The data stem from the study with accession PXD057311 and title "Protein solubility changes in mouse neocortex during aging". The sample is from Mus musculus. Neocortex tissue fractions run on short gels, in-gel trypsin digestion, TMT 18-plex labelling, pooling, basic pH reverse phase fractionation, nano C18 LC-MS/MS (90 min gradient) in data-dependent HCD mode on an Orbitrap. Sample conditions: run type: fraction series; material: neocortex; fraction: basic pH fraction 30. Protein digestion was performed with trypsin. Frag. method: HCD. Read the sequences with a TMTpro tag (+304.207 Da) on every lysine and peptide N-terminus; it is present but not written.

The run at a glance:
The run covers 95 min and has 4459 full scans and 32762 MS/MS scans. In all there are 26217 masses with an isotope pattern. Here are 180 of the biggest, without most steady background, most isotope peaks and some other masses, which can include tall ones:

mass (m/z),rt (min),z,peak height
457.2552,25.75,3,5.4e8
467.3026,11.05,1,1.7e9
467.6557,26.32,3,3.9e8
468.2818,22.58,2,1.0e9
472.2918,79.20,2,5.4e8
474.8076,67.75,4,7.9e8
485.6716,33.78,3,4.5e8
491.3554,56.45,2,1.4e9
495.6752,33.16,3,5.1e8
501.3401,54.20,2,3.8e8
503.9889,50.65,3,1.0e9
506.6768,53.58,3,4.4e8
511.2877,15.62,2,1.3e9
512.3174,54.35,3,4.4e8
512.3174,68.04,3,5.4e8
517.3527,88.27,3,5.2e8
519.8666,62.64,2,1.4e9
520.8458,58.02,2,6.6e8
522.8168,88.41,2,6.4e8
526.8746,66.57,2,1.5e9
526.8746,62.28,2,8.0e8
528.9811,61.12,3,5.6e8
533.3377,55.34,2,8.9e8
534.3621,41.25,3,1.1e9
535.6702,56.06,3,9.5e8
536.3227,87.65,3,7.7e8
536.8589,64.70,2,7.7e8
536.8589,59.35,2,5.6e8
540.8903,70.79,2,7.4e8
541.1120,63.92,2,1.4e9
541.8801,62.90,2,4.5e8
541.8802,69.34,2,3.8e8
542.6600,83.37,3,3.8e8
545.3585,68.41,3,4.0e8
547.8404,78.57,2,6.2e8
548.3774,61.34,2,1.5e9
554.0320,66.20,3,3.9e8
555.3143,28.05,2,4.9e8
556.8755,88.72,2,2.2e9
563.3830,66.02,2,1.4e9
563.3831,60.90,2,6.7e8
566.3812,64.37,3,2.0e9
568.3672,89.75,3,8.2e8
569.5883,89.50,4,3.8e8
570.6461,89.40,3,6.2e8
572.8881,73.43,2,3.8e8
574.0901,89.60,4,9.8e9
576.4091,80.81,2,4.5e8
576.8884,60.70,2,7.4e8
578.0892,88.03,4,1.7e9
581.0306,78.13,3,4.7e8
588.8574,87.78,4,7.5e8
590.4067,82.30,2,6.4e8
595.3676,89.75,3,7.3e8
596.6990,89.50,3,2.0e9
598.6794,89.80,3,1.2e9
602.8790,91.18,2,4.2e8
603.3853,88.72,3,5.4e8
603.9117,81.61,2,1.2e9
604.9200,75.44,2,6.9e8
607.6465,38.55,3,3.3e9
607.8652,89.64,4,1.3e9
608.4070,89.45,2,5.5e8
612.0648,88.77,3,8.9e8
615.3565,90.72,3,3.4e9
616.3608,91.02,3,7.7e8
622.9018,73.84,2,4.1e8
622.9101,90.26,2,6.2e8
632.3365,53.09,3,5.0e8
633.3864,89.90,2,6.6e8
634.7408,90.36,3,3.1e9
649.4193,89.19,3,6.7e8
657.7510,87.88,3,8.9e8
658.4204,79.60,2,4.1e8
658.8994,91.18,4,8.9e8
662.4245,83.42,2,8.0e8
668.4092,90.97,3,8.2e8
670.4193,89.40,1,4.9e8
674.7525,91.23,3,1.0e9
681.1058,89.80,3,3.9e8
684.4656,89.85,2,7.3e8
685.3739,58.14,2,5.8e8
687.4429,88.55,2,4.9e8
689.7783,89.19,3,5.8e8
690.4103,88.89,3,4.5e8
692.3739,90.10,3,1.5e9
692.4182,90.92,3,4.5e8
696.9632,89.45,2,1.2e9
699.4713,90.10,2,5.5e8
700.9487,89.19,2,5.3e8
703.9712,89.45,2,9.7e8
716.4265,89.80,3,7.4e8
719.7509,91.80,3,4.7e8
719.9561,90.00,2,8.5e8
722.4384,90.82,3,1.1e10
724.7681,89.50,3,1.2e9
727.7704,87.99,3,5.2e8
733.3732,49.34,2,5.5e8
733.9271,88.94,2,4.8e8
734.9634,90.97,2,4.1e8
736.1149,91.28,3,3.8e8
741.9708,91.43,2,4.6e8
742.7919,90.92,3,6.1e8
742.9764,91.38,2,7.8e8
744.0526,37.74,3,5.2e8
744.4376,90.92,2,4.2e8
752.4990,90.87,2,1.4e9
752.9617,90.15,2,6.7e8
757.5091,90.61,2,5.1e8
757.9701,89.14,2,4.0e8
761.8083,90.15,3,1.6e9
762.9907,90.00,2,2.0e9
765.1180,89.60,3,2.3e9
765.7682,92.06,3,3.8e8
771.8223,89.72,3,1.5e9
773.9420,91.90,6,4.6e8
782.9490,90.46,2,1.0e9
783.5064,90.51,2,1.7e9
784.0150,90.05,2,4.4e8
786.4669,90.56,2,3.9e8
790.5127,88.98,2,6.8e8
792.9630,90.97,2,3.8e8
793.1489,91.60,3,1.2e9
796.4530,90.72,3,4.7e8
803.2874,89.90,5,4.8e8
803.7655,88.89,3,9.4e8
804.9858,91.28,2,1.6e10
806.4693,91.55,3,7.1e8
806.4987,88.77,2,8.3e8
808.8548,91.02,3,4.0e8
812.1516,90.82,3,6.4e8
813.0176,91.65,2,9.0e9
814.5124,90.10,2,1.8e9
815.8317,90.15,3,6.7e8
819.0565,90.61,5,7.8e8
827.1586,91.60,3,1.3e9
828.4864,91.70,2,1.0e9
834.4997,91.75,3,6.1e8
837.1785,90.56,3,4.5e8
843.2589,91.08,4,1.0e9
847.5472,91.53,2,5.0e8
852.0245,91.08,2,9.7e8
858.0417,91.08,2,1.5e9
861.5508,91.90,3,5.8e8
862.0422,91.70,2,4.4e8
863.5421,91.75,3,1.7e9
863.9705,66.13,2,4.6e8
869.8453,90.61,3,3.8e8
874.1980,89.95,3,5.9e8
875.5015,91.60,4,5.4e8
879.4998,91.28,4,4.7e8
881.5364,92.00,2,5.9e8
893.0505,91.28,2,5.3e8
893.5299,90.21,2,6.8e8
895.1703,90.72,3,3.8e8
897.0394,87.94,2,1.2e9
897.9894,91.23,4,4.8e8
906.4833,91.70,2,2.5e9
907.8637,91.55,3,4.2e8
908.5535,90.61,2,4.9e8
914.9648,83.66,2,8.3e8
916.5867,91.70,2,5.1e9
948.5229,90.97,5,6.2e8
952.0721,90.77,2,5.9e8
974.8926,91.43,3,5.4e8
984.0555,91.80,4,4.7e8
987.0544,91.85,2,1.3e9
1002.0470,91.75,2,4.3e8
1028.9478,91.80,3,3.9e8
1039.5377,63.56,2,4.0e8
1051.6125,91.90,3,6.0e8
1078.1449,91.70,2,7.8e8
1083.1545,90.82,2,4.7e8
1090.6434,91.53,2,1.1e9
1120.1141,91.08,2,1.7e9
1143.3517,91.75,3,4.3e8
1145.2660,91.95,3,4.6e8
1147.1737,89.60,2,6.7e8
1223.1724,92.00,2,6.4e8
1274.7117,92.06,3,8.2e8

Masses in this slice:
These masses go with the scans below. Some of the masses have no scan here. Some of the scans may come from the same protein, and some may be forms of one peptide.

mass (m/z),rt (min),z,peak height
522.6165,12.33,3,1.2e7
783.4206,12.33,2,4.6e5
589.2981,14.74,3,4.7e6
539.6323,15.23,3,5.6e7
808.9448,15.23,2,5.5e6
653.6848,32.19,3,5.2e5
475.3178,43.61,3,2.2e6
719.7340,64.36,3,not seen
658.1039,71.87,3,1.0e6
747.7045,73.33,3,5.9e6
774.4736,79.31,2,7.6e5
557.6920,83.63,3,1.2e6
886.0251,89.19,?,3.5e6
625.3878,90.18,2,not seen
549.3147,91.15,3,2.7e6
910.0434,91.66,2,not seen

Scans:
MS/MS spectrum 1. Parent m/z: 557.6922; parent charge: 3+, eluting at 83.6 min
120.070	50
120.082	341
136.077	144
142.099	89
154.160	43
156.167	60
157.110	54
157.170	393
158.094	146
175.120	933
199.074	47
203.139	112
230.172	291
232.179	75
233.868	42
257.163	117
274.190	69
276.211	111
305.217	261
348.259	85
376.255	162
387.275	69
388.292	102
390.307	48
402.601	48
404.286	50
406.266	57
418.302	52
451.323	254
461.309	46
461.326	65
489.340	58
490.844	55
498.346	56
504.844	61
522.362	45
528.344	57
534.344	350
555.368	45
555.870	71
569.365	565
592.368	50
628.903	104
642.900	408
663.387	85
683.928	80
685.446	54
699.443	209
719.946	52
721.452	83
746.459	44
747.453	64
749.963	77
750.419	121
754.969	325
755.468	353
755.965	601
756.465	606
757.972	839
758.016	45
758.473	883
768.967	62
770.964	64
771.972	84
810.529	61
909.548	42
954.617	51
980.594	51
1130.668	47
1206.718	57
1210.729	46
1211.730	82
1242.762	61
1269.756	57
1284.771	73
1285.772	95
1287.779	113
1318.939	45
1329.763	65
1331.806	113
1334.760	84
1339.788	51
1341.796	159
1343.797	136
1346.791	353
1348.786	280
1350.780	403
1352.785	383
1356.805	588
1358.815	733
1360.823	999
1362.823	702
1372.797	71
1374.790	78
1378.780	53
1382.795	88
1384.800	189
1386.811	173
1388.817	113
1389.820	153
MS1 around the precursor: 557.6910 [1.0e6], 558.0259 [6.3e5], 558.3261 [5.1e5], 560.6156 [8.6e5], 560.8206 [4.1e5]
Leading candidate: ALKSEFLVR, 0.99
Protein: Transcriptional regulator protein Pur-beta (Purb, O35295) (or a close relative)
Peak annotations: y1 at 175.120, y2 at 274.190, y3 at 387.275, y4 at 534.344, y5 at 663.387, y6 at 750.419, b1 at 376.255, b2 at 489.340, b3 2+ at 461.326, b4 2+ at 504.844, b5 2+ at 569.365, b6 2+ at 642.900, b7 2+ at 699.443, y1-H2O at 157.110, y1-NH3 at 158.094, y2-NH3 at 257.163, a1 at 348.259, imm F at 120.082, intact tag at 305.217

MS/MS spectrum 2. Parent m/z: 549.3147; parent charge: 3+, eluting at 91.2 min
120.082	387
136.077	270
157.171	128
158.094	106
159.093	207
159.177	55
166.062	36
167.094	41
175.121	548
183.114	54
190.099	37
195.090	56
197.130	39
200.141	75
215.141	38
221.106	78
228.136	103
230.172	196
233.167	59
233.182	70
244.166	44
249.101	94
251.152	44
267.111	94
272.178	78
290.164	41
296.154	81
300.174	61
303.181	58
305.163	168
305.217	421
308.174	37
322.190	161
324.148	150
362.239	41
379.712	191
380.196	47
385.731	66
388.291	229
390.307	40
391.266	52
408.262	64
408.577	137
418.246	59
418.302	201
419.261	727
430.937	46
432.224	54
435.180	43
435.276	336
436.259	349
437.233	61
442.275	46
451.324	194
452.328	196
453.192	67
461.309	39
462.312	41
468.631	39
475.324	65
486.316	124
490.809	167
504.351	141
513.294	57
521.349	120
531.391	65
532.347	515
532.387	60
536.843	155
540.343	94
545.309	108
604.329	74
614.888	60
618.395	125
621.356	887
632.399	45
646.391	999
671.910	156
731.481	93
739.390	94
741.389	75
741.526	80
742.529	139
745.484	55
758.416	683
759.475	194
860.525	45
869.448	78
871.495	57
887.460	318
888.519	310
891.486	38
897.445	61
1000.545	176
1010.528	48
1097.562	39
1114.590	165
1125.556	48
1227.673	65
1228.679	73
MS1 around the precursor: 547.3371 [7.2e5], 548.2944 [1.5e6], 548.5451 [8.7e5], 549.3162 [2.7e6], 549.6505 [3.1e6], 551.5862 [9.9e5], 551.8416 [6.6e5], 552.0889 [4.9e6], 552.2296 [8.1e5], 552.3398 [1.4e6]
Leading candidate: NLNLEHWLFR, 0.99
Protein: Magnesium transporter MRS2 homolog, mitochondrial (Mrs2, Q5NCE8)
Peak annotations: y1 at 175.121, y2 at 322.190, y3 at 435.276, y4 at 621.356, y5 at 758.416, y5 2+ at 379.712, y6 at 887.460, y7 at 1000.545, y8 at 1114.590, y9 at 1227.673, b1 at 419.261, b2 at 532.347, b3 at 646.391, b4 at 759.475, b5 at 888.519, b6 2+ at 513.294, y1-NH3 at 158.094, y2-NH3 at 305.163, y3-NH3 at 418.246, y4-NH3 at 604.329, y5-NH3 at 741.389, y6-H2O at 869.448, y8-NH3 at 1097.562, b5-NH3 at 871.495, a1 at 391.266, a2 at 504.351, a3 at 618.395, a4 at 731.481, a5 at 860.525, int(LN-CO) at 200.141, int(LN) at 228.136, int(EH-H2O) at 249.101, int(EH) at 267.111, int(WL-CO) at 272.178, int(HW-CO) at 296.154, int(WL) at 300.174, int(HW) at 324.148, int(LEH) at 380.196, int(EHW-H2O) at 435.180, int(HWL) at 437.233, int(EHW) at 453.192, imm F at 120.082, imm W at 159.093, intact tag at 305.217, y9 isotope at 1228.679

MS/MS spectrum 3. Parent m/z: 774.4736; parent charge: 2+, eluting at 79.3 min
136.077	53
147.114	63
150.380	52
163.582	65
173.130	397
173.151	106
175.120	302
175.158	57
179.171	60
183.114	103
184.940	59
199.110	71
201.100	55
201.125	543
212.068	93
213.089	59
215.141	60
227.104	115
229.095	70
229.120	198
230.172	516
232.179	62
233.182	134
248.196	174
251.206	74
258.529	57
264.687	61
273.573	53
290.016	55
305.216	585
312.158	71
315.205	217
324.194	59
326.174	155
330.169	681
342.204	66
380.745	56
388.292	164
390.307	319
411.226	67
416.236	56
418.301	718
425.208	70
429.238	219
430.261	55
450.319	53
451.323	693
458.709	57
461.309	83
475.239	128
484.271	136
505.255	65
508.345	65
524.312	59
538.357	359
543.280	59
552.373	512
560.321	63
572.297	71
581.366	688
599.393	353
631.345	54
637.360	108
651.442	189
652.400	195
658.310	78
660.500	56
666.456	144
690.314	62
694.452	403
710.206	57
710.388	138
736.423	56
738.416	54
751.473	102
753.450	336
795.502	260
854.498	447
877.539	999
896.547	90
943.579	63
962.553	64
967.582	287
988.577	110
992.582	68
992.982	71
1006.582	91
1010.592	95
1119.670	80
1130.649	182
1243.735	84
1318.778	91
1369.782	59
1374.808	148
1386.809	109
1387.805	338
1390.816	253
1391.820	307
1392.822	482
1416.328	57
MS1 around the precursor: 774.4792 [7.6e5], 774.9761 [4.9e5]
Leading candidate: LYLTTNSK, 0.99
Protein: YEATS domain-containing protein 2 (Yeats2, Q3TUF7)
Peak annotations: y1 at 451.323, y2 at 538.357, y3 at 652.400, y4 at 753.450, y5 at 854.498, y6 at 967.582, y7 at 1130.649, b1 at 418.301, b2 at 581.366, b3 at 694.452, b4 at 795.502, b5 at 896.547, b6 at 1010.592, y4-NH3 at 736.423, b6-H2O at 992.582, a1 at 390.307, a3 at 666.456, imm Y at 136.077, intact tag at 305.216

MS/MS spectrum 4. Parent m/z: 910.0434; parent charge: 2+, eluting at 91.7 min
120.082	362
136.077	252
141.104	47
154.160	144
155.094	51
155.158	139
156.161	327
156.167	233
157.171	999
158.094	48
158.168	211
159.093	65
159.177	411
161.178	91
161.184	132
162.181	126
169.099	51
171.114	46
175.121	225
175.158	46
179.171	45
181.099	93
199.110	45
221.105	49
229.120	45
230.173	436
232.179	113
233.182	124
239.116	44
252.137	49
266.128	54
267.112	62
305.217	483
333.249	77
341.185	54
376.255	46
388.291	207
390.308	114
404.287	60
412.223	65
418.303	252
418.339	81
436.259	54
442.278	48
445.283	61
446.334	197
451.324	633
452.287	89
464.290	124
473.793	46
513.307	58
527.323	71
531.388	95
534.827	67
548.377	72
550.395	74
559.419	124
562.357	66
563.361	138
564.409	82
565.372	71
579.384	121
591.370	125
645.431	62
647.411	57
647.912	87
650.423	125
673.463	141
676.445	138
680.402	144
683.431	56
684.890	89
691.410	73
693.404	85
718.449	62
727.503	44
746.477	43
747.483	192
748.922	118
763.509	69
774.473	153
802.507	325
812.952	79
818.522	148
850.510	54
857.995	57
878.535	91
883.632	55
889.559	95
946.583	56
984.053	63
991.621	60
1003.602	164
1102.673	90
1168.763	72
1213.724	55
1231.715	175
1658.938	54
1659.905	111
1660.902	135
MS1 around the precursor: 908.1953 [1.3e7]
Leading candidate: FLDIGYNQLK, 0.90
Protein: Leucine-rich repeat transmembrane neuronal protein 1 (Lrrtm1, Q8K377)
Peak annotations: y1 at 451.324, y2 at 564.409, b1 at 452.287, b2 at 565.372, b3 at 680.402, b5 at 850.510, imm F at 120.082, imm Y at 136.077, intact tag at 305.217

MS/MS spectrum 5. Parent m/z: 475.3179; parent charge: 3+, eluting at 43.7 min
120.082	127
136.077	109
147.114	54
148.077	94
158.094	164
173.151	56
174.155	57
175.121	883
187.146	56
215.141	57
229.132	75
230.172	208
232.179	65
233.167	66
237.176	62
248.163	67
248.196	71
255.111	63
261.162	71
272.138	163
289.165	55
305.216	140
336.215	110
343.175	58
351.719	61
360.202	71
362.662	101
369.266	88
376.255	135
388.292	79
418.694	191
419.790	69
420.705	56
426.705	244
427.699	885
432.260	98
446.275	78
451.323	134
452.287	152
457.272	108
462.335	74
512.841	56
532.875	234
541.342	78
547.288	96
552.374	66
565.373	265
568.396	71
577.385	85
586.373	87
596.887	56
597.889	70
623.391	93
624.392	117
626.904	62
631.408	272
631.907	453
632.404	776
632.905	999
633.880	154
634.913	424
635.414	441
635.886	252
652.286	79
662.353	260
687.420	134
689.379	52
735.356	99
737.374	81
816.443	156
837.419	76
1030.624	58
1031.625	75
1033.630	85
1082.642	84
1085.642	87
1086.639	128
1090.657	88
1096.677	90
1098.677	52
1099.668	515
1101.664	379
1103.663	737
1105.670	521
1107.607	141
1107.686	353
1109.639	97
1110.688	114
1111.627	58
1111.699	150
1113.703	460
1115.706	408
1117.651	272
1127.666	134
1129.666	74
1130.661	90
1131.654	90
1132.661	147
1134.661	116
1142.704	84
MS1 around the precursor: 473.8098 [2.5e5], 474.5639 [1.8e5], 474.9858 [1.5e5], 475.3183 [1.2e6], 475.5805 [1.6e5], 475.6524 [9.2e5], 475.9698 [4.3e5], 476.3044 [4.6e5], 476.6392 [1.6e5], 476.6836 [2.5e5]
Leading candidate: KTLLANR, 0.90
Protein: Magnesium transporter MRS2 homolog, mitochondrial (Mrs2, Q5NCE8)
Peak annotations: y1 at 175.121, y2 at 289.165, y3 at 360.202, y5 at 586.373, y6 at 687.420, b1 2+ at 369.266, b2 2+ at 419.790, b4 2+ at 532.875, b5 2+ at 568.396, y1-NH3 at 158.094, y2-NH3 at 272.138, y3-NH3 at 343.175, intact tag at 305.216

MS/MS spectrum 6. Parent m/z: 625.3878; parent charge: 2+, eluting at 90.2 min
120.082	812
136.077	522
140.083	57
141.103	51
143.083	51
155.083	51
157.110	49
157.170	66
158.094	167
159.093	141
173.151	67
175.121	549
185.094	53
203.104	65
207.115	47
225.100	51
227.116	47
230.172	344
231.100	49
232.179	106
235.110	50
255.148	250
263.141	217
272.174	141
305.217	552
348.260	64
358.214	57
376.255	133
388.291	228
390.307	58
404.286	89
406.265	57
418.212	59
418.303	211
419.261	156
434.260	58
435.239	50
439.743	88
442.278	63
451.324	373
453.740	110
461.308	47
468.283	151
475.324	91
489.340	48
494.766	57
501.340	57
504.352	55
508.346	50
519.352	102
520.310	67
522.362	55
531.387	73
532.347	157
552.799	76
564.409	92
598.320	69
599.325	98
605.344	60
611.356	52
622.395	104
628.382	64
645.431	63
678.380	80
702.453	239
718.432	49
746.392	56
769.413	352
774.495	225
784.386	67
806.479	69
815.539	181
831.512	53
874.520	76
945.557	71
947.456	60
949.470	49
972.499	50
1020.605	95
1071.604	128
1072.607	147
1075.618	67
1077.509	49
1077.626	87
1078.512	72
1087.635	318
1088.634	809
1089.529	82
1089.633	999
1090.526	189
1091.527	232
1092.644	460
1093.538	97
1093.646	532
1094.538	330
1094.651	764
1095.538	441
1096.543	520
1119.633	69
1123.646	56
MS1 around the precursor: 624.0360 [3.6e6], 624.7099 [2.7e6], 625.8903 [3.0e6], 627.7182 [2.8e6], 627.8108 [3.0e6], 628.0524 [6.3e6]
Leading candidate: NLLGLYPR, 0.99
Protein: Apoptosis-stimulating of p53 protein 2 (Tp53bp2, Q8CG79) (or a close relative)
Peak annotations: y1 at 175.121, y2 at 272.174, y3 at 435.239, y5 at 605.344, y6 at 718.432, y7 at 831.512, b1 at 419.261, b2 at 532.347, b3 at 645.431, b4 at 702.453, b5 at 815.539, y1-H2O at 157.110, y1-NH3 at 158.094, y2-NH3 at 255.148, y3-NH3 at 418.212, a2 at 504.352, imm Y at 136.077, intact tag at 305.217

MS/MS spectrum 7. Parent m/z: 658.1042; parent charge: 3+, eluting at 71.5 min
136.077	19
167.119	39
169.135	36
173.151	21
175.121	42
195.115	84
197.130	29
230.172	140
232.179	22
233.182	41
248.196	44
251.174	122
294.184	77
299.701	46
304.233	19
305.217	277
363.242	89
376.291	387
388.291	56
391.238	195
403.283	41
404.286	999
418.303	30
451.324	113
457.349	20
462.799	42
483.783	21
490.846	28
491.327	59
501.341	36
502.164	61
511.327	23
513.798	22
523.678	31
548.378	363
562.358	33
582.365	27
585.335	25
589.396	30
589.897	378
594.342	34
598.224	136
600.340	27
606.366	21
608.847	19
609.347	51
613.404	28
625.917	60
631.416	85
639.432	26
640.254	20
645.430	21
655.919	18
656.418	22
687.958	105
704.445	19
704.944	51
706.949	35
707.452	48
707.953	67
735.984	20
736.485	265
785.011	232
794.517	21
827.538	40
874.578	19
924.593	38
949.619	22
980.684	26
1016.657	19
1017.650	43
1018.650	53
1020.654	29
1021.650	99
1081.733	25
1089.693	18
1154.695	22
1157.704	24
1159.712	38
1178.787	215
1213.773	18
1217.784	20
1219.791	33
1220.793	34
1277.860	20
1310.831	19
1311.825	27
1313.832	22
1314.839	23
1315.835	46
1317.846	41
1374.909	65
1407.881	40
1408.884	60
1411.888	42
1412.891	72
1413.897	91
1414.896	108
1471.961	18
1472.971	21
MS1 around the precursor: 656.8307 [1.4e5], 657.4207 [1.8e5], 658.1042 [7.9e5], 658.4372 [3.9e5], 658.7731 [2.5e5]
Leading candidate: VPPPVPTKPK, 0.99
Protein: Apoptosis-stimulating of p53 protein 2 (Tp53bp2, Q8CG79)
Peak annotations: y1 at 451.324, y2 at 548.378, y3 at 980.684, y3 2+ at 490.846, y4 at 1081.733, y5 at 1178.787, y5 2+ at 589.897, y6 at 1277.860, y6 2+ at 639.432, y7 at 1374.909, y7 2+ at 687.958, y8 at 1471.961, y8 2+ at 736.485, y8 3+ at 491.327, y9 2+ at 785.011, y9 3+ at 523.678, b1 at 404.286, b2 at 501.341, b5 at 794.517, a1 at 376.291, int(PP-CO) at 167.119, int(PV-CO) at 169.135, int(PP) at 195.115, int(PV) at 197.130, int(PPV) at 294.184, int(PPPV) at 391.238, int(PTK-H2O) at 613.404, int(PTK) at 631.416, int(PVPTK) at 827.538, int(PPVPTK) at 924.593, intact tag at 305.217, y8 isotope at 1472.971

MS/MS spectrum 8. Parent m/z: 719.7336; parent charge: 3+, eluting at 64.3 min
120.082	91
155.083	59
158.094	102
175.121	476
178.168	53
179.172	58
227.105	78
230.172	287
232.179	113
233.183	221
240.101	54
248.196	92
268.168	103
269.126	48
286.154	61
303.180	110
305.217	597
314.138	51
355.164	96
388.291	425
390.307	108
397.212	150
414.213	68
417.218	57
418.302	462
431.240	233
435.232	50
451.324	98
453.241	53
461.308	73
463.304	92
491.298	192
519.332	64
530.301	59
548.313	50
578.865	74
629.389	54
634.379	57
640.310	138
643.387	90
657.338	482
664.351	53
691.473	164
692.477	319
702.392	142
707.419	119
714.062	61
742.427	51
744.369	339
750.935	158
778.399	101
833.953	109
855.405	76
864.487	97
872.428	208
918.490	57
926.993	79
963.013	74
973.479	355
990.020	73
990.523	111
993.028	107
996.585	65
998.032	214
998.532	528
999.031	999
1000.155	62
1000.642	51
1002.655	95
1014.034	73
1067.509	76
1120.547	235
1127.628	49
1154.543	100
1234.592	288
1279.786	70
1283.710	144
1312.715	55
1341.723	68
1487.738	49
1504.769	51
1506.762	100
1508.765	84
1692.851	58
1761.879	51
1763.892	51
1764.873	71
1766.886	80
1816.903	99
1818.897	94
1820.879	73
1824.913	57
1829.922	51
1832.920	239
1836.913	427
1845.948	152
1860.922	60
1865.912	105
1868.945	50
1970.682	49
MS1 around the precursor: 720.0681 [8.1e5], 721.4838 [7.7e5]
Leading candidate: WKNFTQSPEQQR, 0.99
Protein: General receptor for phosphoinositides 1-associated scaffold protein (Tamalin, Q9JJA9)
Peak annotations: y1 at 175.121, y2 at 303.180, y3 at 431.240, y5 at 657.338, y6 at 744.369, y7 at 872.428, y8 at 973.479, y9 at 1120.547, y10 at 1234.592, y11 2+ at 833.953, b1 at 491.298, b3 2+ at 519.332, b5 2+ at 643.387, b6 2+ at 707.419, b7 2+ at 750.935, y1-NH3 at 158.094, y2-NH3 at 286.154, y3-NH3 at 414.213, y5-NH3 at 640.310, y7-NH3 at 855.405, b5-H2O 2+ at 634.379, b7-NH3 2+ at 742.427, a1 at 463.304, parent-NH3 3+ at 714.062, int(SPE) at 314.138, int(PEQ) at 355.164, imm F at 120.082, intact tag at 305.217

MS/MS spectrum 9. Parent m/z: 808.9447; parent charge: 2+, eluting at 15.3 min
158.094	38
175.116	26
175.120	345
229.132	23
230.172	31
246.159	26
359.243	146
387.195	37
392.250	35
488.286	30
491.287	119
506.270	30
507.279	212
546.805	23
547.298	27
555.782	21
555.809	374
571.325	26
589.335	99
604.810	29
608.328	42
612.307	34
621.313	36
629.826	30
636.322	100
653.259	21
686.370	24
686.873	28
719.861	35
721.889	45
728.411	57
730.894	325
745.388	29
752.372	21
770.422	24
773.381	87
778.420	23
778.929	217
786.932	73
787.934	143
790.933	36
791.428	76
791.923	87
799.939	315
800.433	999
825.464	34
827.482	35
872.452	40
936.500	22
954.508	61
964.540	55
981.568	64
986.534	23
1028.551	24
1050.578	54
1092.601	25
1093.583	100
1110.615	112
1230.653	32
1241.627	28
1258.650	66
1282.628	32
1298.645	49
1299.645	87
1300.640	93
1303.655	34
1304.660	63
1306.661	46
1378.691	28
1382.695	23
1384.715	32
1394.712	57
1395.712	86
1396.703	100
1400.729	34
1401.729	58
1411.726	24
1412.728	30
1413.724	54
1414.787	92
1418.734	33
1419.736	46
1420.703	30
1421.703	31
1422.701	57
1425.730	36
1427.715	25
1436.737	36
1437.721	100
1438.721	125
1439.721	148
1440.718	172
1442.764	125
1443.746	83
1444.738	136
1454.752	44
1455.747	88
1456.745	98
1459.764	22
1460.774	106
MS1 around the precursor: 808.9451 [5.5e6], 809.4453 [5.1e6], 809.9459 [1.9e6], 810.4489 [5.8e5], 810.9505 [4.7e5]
Leading candidate: SDEHVRTELAR, 0.99
Protein: Rho-related GTP-binding protein RhoB (Rhob, P62746)
Peak annotations: y1 at 175.120, y2 at 246.159, y3 at 359.243, y4 at 488.286, y5 at 589.335, y8 at 981.568, y8 2+ at 491.287, y9 at 1110.615, y9 2+ at 555.809, b1 at 392.250, b2 at 507.279, b3 at 636.322, b4 at 773.381, b5 at 872.452, b6 at 1028.551, b8 at 1258.650, b8 2+ at 629.826, b9 2+ at 686.370, b10 at 1442.764, b10 2+ at 721.889, y1-NH3 at 158.094, y2-NH3 at 229.132, y5-H2O at 571.325, y6-NH3 at 728.411, y7-NH3 at 827.482, y8-NH3 at 964.540, y9-H2O at 1092.601, y9-NH3 at 1093.583, y9-H2O 2+ at 546.805, y9-NH3 2+ at 547.298, y10-NH3 2+ at 604.810, b6-NH3 2+ at 506.270, b8-NH3 at 1241.627, b8-NH3 2+ at 621.313, b10-NH3 at 1425.730, a3 at 608.328, a4 at 745.388, a8 at 1230.653, parent-H2O 2+ at 799.939, parent-NH3 2+ at 800.433, b9 2+ isotope at 686.873

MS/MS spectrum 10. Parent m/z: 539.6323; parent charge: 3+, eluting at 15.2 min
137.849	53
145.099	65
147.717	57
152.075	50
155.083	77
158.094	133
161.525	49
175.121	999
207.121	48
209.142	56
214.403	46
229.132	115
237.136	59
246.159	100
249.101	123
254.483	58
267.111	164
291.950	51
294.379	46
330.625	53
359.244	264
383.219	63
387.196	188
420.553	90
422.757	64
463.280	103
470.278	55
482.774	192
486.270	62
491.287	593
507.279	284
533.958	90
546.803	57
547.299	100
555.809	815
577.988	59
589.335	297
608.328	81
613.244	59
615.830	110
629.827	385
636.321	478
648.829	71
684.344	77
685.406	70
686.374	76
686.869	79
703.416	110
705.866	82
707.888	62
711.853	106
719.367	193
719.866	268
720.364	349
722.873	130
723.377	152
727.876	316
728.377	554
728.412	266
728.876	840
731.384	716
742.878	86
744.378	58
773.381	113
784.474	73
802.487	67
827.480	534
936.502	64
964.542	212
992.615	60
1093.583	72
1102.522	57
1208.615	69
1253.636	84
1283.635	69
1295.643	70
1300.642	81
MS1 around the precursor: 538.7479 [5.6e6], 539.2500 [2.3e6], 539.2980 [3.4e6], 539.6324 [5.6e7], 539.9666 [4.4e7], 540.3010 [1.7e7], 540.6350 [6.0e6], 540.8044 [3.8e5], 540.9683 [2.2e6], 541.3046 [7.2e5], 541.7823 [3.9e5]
Same neutral mass as scan 9, in a different charge state and at about the same time. Shared peaks include that scan's b8 2+, b9 2+, y1, y2, y3, y5, y8 2+ and y9 2+.
Leading candidate: SDEHVRTELAR, 0.99
Protein: Rho-related GTP-binding protein RhoB (Rhob, P62746)
Peak annotations: y1 at 175.121, y2 at 246.159, y3 at 359.244, y5 at 589.335, y7 2+ at 422.757, y8 2+ at 491.287, y9 2+ at 555.809, b2 at 507.279, b3 at 636.321, b4 at 773.381, b4 2+ at 387.196, b8 2+ at 629.827, b9 2+ at 686.374, y1-NH3 at 158.094, y2-NH3 at 229.132, y4-H2O at 470.278, y6-NH3 at 728.412, y7-NH3 at 827.480, y8-NH3 at 964.542, y8-NH3 2+ at 482.774, y9-NH3 at 1093.583, y9-H2O 2+ at 546.803, y9-NH3 2+ at 547.299, y10-NH3 at 1208.615, a3 at 608.328, parent-NH3 3+ at 533.958, int(HV-CO) at 209.142, int(HV) at 237.136, int(EH-H2O) at 249.101, int(EH) at 267.111, int(VRTE) at 486.270, b9 2+ isotope at 686.869

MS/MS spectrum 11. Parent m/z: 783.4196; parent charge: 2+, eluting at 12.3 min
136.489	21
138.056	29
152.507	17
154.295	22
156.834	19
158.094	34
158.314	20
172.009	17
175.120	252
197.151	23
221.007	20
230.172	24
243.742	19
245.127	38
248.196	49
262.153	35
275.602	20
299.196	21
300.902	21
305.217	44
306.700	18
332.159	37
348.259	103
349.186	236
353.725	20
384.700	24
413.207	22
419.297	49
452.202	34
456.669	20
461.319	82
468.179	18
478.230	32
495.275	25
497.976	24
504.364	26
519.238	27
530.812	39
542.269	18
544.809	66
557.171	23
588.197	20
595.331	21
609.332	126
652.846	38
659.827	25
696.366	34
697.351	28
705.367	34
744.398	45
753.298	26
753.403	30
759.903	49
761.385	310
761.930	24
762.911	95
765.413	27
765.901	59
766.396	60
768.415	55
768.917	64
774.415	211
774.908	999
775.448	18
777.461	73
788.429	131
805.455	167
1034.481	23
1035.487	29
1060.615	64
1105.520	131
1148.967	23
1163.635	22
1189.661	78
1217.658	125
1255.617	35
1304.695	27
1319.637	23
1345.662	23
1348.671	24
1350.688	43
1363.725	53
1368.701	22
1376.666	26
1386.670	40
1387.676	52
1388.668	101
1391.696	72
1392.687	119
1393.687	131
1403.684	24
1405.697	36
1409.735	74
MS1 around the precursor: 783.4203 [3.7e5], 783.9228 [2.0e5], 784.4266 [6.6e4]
Leading candidate: RASGEPSVESSR, 0.99
Protein: Dihydropyrimidinase-related protein 2 (Dpysl2, A0AAQ4VMY7)
Peak annotations: y1 at 175.120, y2 at 262.153, y3 at 349.186, y4 at 478.230, y7 at 761.385, y10 at 1034.481, y11 at 1105.520, b1 at 461.319, b5 at 805.455, b7 2+ at 495.275, b8 2+ at 544.809, b9 at 1217.658, b9 2+ at 609.332, b10 at 1304.695, b10 2+ at 652.846, b11 2+ at 696.366, y1-NH3 at 158.094, y2-NH3 at 245.127, y3-NH3 at 332.159, b5-NH3 at 788.429, a2 at 504.364, a5 at 777.461, a9 at 1189.661, parent-H2O 2+ at 774.415, parent-NH3 2+ at 774.908, int(EPSV) at 413.207, intact tag at 305.217, y10 isotope at 1035.487

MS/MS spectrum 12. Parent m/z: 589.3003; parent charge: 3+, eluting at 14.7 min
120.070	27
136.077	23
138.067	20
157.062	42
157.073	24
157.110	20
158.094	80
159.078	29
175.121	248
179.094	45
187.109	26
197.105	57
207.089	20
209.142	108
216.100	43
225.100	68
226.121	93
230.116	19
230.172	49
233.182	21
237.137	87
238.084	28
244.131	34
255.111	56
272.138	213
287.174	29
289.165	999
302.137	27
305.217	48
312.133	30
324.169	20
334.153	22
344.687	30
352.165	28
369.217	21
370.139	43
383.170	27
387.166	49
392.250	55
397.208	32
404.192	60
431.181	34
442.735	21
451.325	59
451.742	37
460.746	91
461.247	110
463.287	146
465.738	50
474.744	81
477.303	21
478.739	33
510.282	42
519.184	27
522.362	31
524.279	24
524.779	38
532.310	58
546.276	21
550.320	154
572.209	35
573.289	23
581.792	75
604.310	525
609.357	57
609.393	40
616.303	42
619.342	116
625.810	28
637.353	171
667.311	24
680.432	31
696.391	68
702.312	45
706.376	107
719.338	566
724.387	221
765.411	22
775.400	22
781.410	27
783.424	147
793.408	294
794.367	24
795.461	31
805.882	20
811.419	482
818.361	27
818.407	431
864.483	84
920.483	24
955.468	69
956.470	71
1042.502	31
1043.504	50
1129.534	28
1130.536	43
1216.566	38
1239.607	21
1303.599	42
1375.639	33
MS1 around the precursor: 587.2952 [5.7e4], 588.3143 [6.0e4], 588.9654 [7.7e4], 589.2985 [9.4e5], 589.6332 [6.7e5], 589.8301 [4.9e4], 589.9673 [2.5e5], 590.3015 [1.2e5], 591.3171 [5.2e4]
Leading candidate: SASSSSHVDSIDNR, 0.99
Protein: F-box only protein 42 (Fbxo42, Q6PDJ6)
Peak annotations: y1 at 175.121, y2 at 289.165, y3 at 404.192, y5 at 604.310, y6 at 719.338, y7 at 818.407, y8 at 955.468, y9 at 1042.502, y10 at 1129.534, y11 at 1216.566, y12 at 1303.599, b1 at 392.250, b2 at 463.287, b3 at 550.320, b4 at 637.353, b5 at 724.387, b6 at 811.419, b7 2+ at 474.744, b8 2+ at 524.279, b9 2+ at 581.792, y1-H2O at 157.110, y1-NH3 at 158.094, y2-NH3 at 272.138, y3-NH3 at 387.166, y6-NH3 at 702.312, b3-H2O at 532.310, b4-H2O at 619.342, b5-H2O at 706.376, b6-H2O at 793.408, b7-H2O 2+ at 465.738, b10-H2O 2+ at 616.303, a4 at 609.357, a5 at 696.391, a6 at 783.424, int(AS) at 159.078, int(SH-CO) at 197.105, int(SH-H2O) at 207.089, int(HV-CO) at 209.142, int(SH) at 225.100, int(HV) at 237.137, int(VDS) at 302.137, int(SSH) at 312.133, int(SHV) at 324.169, int(HVD) at 352.165, int(DSID) at 431.181, intact tag at 305.217, y8 isotope at 956.470

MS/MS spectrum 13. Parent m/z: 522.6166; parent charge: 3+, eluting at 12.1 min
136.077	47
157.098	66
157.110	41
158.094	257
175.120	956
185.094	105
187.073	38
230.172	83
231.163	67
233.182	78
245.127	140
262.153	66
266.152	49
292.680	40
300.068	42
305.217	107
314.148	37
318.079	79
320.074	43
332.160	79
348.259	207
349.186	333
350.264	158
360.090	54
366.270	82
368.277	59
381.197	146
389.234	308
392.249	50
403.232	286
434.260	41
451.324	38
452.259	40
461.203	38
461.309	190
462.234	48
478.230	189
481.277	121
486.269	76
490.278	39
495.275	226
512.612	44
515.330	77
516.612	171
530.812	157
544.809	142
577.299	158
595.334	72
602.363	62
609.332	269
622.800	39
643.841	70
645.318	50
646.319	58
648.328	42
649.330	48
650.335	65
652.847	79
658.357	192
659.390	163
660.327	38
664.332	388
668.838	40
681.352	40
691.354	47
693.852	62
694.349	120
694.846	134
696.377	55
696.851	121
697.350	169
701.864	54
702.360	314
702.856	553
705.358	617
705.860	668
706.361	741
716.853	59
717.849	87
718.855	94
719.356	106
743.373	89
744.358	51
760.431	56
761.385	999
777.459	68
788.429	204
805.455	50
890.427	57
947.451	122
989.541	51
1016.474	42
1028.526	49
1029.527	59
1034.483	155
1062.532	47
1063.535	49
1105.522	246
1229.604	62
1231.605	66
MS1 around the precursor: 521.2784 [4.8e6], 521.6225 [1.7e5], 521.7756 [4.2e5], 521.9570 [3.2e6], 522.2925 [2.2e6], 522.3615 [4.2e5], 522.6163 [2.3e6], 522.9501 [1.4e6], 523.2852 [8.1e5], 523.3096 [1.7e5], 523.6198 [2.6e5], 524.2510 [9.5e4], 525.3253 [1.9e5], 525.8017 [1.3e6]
The same neutral mass as scan 11, in a different charge state and at about the same time. The peaks in common include that scan's b10 2+, y1, y2, y3, y4, y7, y10 and y11.
Leading candidate: RASGEPSVESSR, 0.99
Protein: Dihydropyrimidinase-related protein 2 (Dpysl2, A0AAQ4VMY7)
Peak annotations: y1 at 175.120, y2 at 262.153, y3 at 349.186, y4 at 478.230, y5 at 577.299, y6 at 664.332, y7 at 761.385, y7 2+ at 381.197, y8 at 890.427, y9 at 947.451, y10 at 1034.483, y11 at 1105.522, b1 2+ at 231.163, b5 at 805.455, b5 2+ at 403.232, b7 at 989.541, b7 2+ at 495.275, b8 2+ at 544.809, b9 2+ at 609.332, b10 2+ at 652.847, y1-H2O at 157.110, y1-NH3 at 158.094, y2-NH3 at 245.127, y3-NH3 at 332.160, y4-NH3 at 461.203, y6-H2O at 646.319, y7-H2O at 743.373, y7-NH3 at 744.358, y10-H2O at 1016.474, b2-NH3 at 515.330, b3-NH3 at 602.363, b4-NH3 at 659.390, b5-NH3 at 788.429, b7-H2O 2+ at 486.269, b10-H2O 2+ at 643.841, a5 at 777.459, parent-H2O 3+ at 516.612, int(PS-CO) at 157.098, int(PS) at 185.094, int(GE) at 187.073, intact tag at 305.217

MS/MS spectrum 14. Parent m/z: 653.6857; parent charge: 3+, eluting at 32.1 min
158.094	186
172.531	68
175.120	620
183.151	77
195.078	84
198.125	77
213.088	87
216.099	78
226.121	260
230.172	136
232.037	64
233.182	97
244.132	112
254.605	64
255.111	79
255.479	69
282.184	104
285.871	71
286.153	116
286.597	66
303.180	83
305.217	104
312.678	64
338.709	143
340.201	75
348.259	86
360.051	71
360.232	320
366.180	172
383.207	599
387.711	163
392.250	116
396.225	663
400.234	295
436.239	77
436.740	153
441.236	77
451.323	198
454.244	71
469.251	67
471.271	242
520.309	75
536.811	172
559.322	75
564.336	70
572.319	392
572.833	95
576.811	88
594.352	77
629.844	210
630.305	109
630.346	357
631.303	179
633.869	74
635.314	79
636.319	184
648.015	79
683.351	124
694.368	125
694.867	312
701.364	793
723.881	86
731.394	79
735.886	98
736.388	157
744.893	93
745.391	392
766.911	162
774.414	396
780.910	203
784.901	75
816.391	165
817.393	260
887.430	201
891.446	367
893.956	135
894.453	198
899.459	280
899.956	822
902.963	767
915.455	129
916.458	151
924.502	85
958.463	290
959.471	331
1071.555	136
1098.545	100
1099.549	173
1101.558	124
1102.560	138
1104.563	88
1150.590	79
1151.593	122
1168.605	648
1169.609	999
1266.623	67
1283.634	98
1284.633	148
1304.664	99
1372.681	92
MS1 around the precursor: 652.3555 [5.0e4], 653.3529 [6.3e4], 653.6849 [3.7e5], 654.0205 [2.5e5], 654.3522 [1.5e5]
Leading candidate: SQRDPLAADETAPQR, 0.99
Protein: Protein LTV1 homolog (Ltv1, Q6NSQ7)
Peak annotations: y1 at 175.120, y2 at 303.180, y3 at 400.234, y4 at 471.271, y5 at 572.319, y6 at 701.364, y7 at 816.391, y8 at 887.430, y9 at 958.463, y10 at 1071.555, y11 at 1168.605, y12 at 1283.634, b1 at 392.250, b2 at 520.309, b3 2+ at 338.709, b4 2+ at 396.225, b7 2+ at 536.811, b9 2+ at 629.844, b10 2+ at 694.368, b11 2+ at 744.893, y1-NH3 at 158.094, y2-NH3 at 286.153, y3-NH3 at 383.207, y4-NH3 at 454.244, y6-H2O at 683.351, y11-H2O at 1150.590, b4-NH3 at 774.414, b4-NH3 2+ at 387.711, b5-NH3 2+ at 436.239, b11-H2O 2+ at 735.886, parent-NH3 3+ at 648.015, int(PLA) at 282.184, intact tag at 305.217, b11-H2O 2+ isotope at 736.388, y9 isotope at 959.471, y12 isotope at 1284.633

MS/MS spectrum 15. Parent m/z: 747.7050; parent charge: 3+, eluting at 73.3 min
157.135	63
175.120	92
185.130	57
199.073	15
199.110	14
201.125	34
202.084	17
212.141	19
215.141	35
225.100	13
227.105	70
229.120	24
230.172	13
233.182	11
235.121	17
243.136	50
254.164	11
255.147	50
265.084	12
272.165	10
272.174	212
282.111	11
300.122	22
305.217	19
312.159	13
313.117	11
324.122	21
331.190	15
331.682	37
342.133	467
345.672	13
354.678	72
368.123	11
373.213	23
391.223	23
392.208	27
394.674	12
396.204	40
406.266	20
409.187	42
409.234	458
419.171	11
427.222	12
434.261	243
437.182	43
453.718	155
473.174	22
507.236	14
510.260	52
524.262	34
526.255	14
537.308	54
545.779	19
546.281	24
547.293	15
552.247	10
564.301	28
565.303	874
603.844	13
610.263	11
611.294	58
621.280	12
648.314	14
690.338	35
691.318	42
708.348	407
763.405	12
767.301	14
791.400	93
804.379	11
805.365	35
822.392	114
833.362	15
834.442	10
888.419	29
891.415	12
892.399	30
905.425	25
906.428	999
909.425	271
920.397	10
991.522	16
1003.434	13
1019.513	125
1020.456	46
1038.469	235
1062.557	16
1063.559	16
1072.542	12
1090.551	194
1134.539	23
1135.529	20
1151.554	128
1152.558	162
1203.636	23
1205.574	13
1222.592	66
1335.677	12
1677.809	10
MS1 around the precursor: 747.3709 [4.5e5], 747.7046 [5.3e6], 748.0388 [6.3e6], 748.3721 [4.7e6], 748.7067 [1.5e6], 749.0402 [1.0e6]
Leading candidate: EMPEDLALESNPSDHPR, 0.99
Protein: Cyclin-Y-like protein 1 (Ccnyl1, D3YUJ3)
Peak annotations: y1 at 175.120, y2 at 272.174, y3 at 409.234, y4 at 524.262, y5 at 611.294, y6 at 708.348, y6 2+ at 354.678, y7 at 822.392, y8 at 909.425, y9 at 1038.469, y10 at 1151.554, y11 at 1222.592, y12 at 1335.677, b1 at 434.261, b2 at 565.303, b4 at 791.400, b5 at 906.428, b6 at 1019.513, b7 at 1090.551, b8 at 1203.636, y2-H2O at 254.164, y2-NH3 at 255.147, y3-H2O at 391.223, y3-NH3 at 392.208, y4-NH3 at 507.236, y6-H2O at 690.338, y6-NH3 at 691.318, y6-H2O 2+ at 345.672, y7-H2O at 804.379, y7-NH3 at 805.365, y8-H2O at 891.415, y8-NH3 at 892.399, y9-H2O at 1020.456, y11-NH3 at 1205.574, b2-H2O at 547.293, b5-H2O at 888.419, b7-H2O at 1072.542, a1 at 406.266, a2 at 537.308, a4 at 763.405, a6 at 991.522, a7 at 1062.557, int(LA-CO) at 157.135, int(LA) at 185.130, int(PE-CO) at 199.110, int(DL-CO) at 201.125, int(SN) at 202.084, int(LE-CO) at 215.141, int(PE) at 227.105, int(DL) at 229.120, int(HP) at 235.121, int(LE) at 243.136, int(PSD-H2O) at 282.111, int(PSD) at 300.122, int(PED-H2O) at 324.122, int(PED) at 342.133, int(PSDH) at 437.182, int(MPED) at 473.174, int(PEDLA) at 526.255, intact tag at 305.217, a7 isotope at 1063.559, y10 isotope at 1152.558

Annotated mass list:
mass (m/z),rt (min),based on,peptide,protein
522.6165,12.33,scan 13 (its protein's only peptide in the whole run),RASGEPSVESSR,Dpysl2 (rests on one peptide)
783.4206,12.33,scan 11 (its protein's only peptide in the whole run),RASGEPSVESSR,Dpysl2 (rests on one peptide)
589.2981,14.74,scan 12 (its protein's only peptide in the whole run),SASSSSHVDSIDNR,Fbxo42 (rests on one peptide)
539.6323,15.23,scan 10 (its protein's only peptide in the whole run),SDEHVRTELAR,Rhob (rests on one peptide)
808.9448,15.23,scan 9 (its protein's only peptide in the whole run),SDEHVRTELAR,Rhob (rests on one peptide)
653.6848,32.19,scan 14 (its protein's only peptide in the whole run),SQRDPLAADETAPQR,Ltv1 (rests on one peptide)
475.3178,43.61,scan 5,KTLLANR,Mrs2
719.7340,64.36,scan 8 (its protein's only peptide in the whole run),WKNFTQSPEQQR,Tamalin (rests on one peptide)
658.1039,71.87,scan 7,VPPPVPTKPK,Tp53bp2
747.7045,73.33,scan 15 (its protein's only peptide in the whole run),EMPEDLALESNPSDHPR,Ccnyl1 (rests on one peptide)
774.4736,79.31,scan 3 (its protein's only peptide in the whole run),LYLTTNSK,Yeats2 (rests on one peptide)
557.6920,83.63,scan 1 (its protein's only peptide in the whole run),ALKSEFLVR,Purb (or a close relative) (rests on one peptide)
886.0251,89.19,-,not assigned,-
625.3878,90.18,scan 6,NLLGLYPR,Tp53bp2 (or a close relative)
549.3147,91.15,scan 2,NLNLEHWLFR,Mrs2
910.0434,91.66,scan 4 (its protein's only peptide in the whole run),FLDIGYNQLK,Lrrtm1 (rests on one peptide)

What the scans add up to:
- Scans 2 and 5: 2 peptides of Magnesium transporter MRS2 homolog, mitochondrial (Mrs2, Q5NCE8). These scans cover residues 147-156 and 405-411 of its 434 residues.
- Scans 6 and 7: 2 peptides of Apoptosis-stimulating of p53 protein 2 (Tp53bp2, Q8CG79). These scans cover residues 497-506 and 1112-1119 of its 1128 residues. 1 of the peptides could also come from a close relative.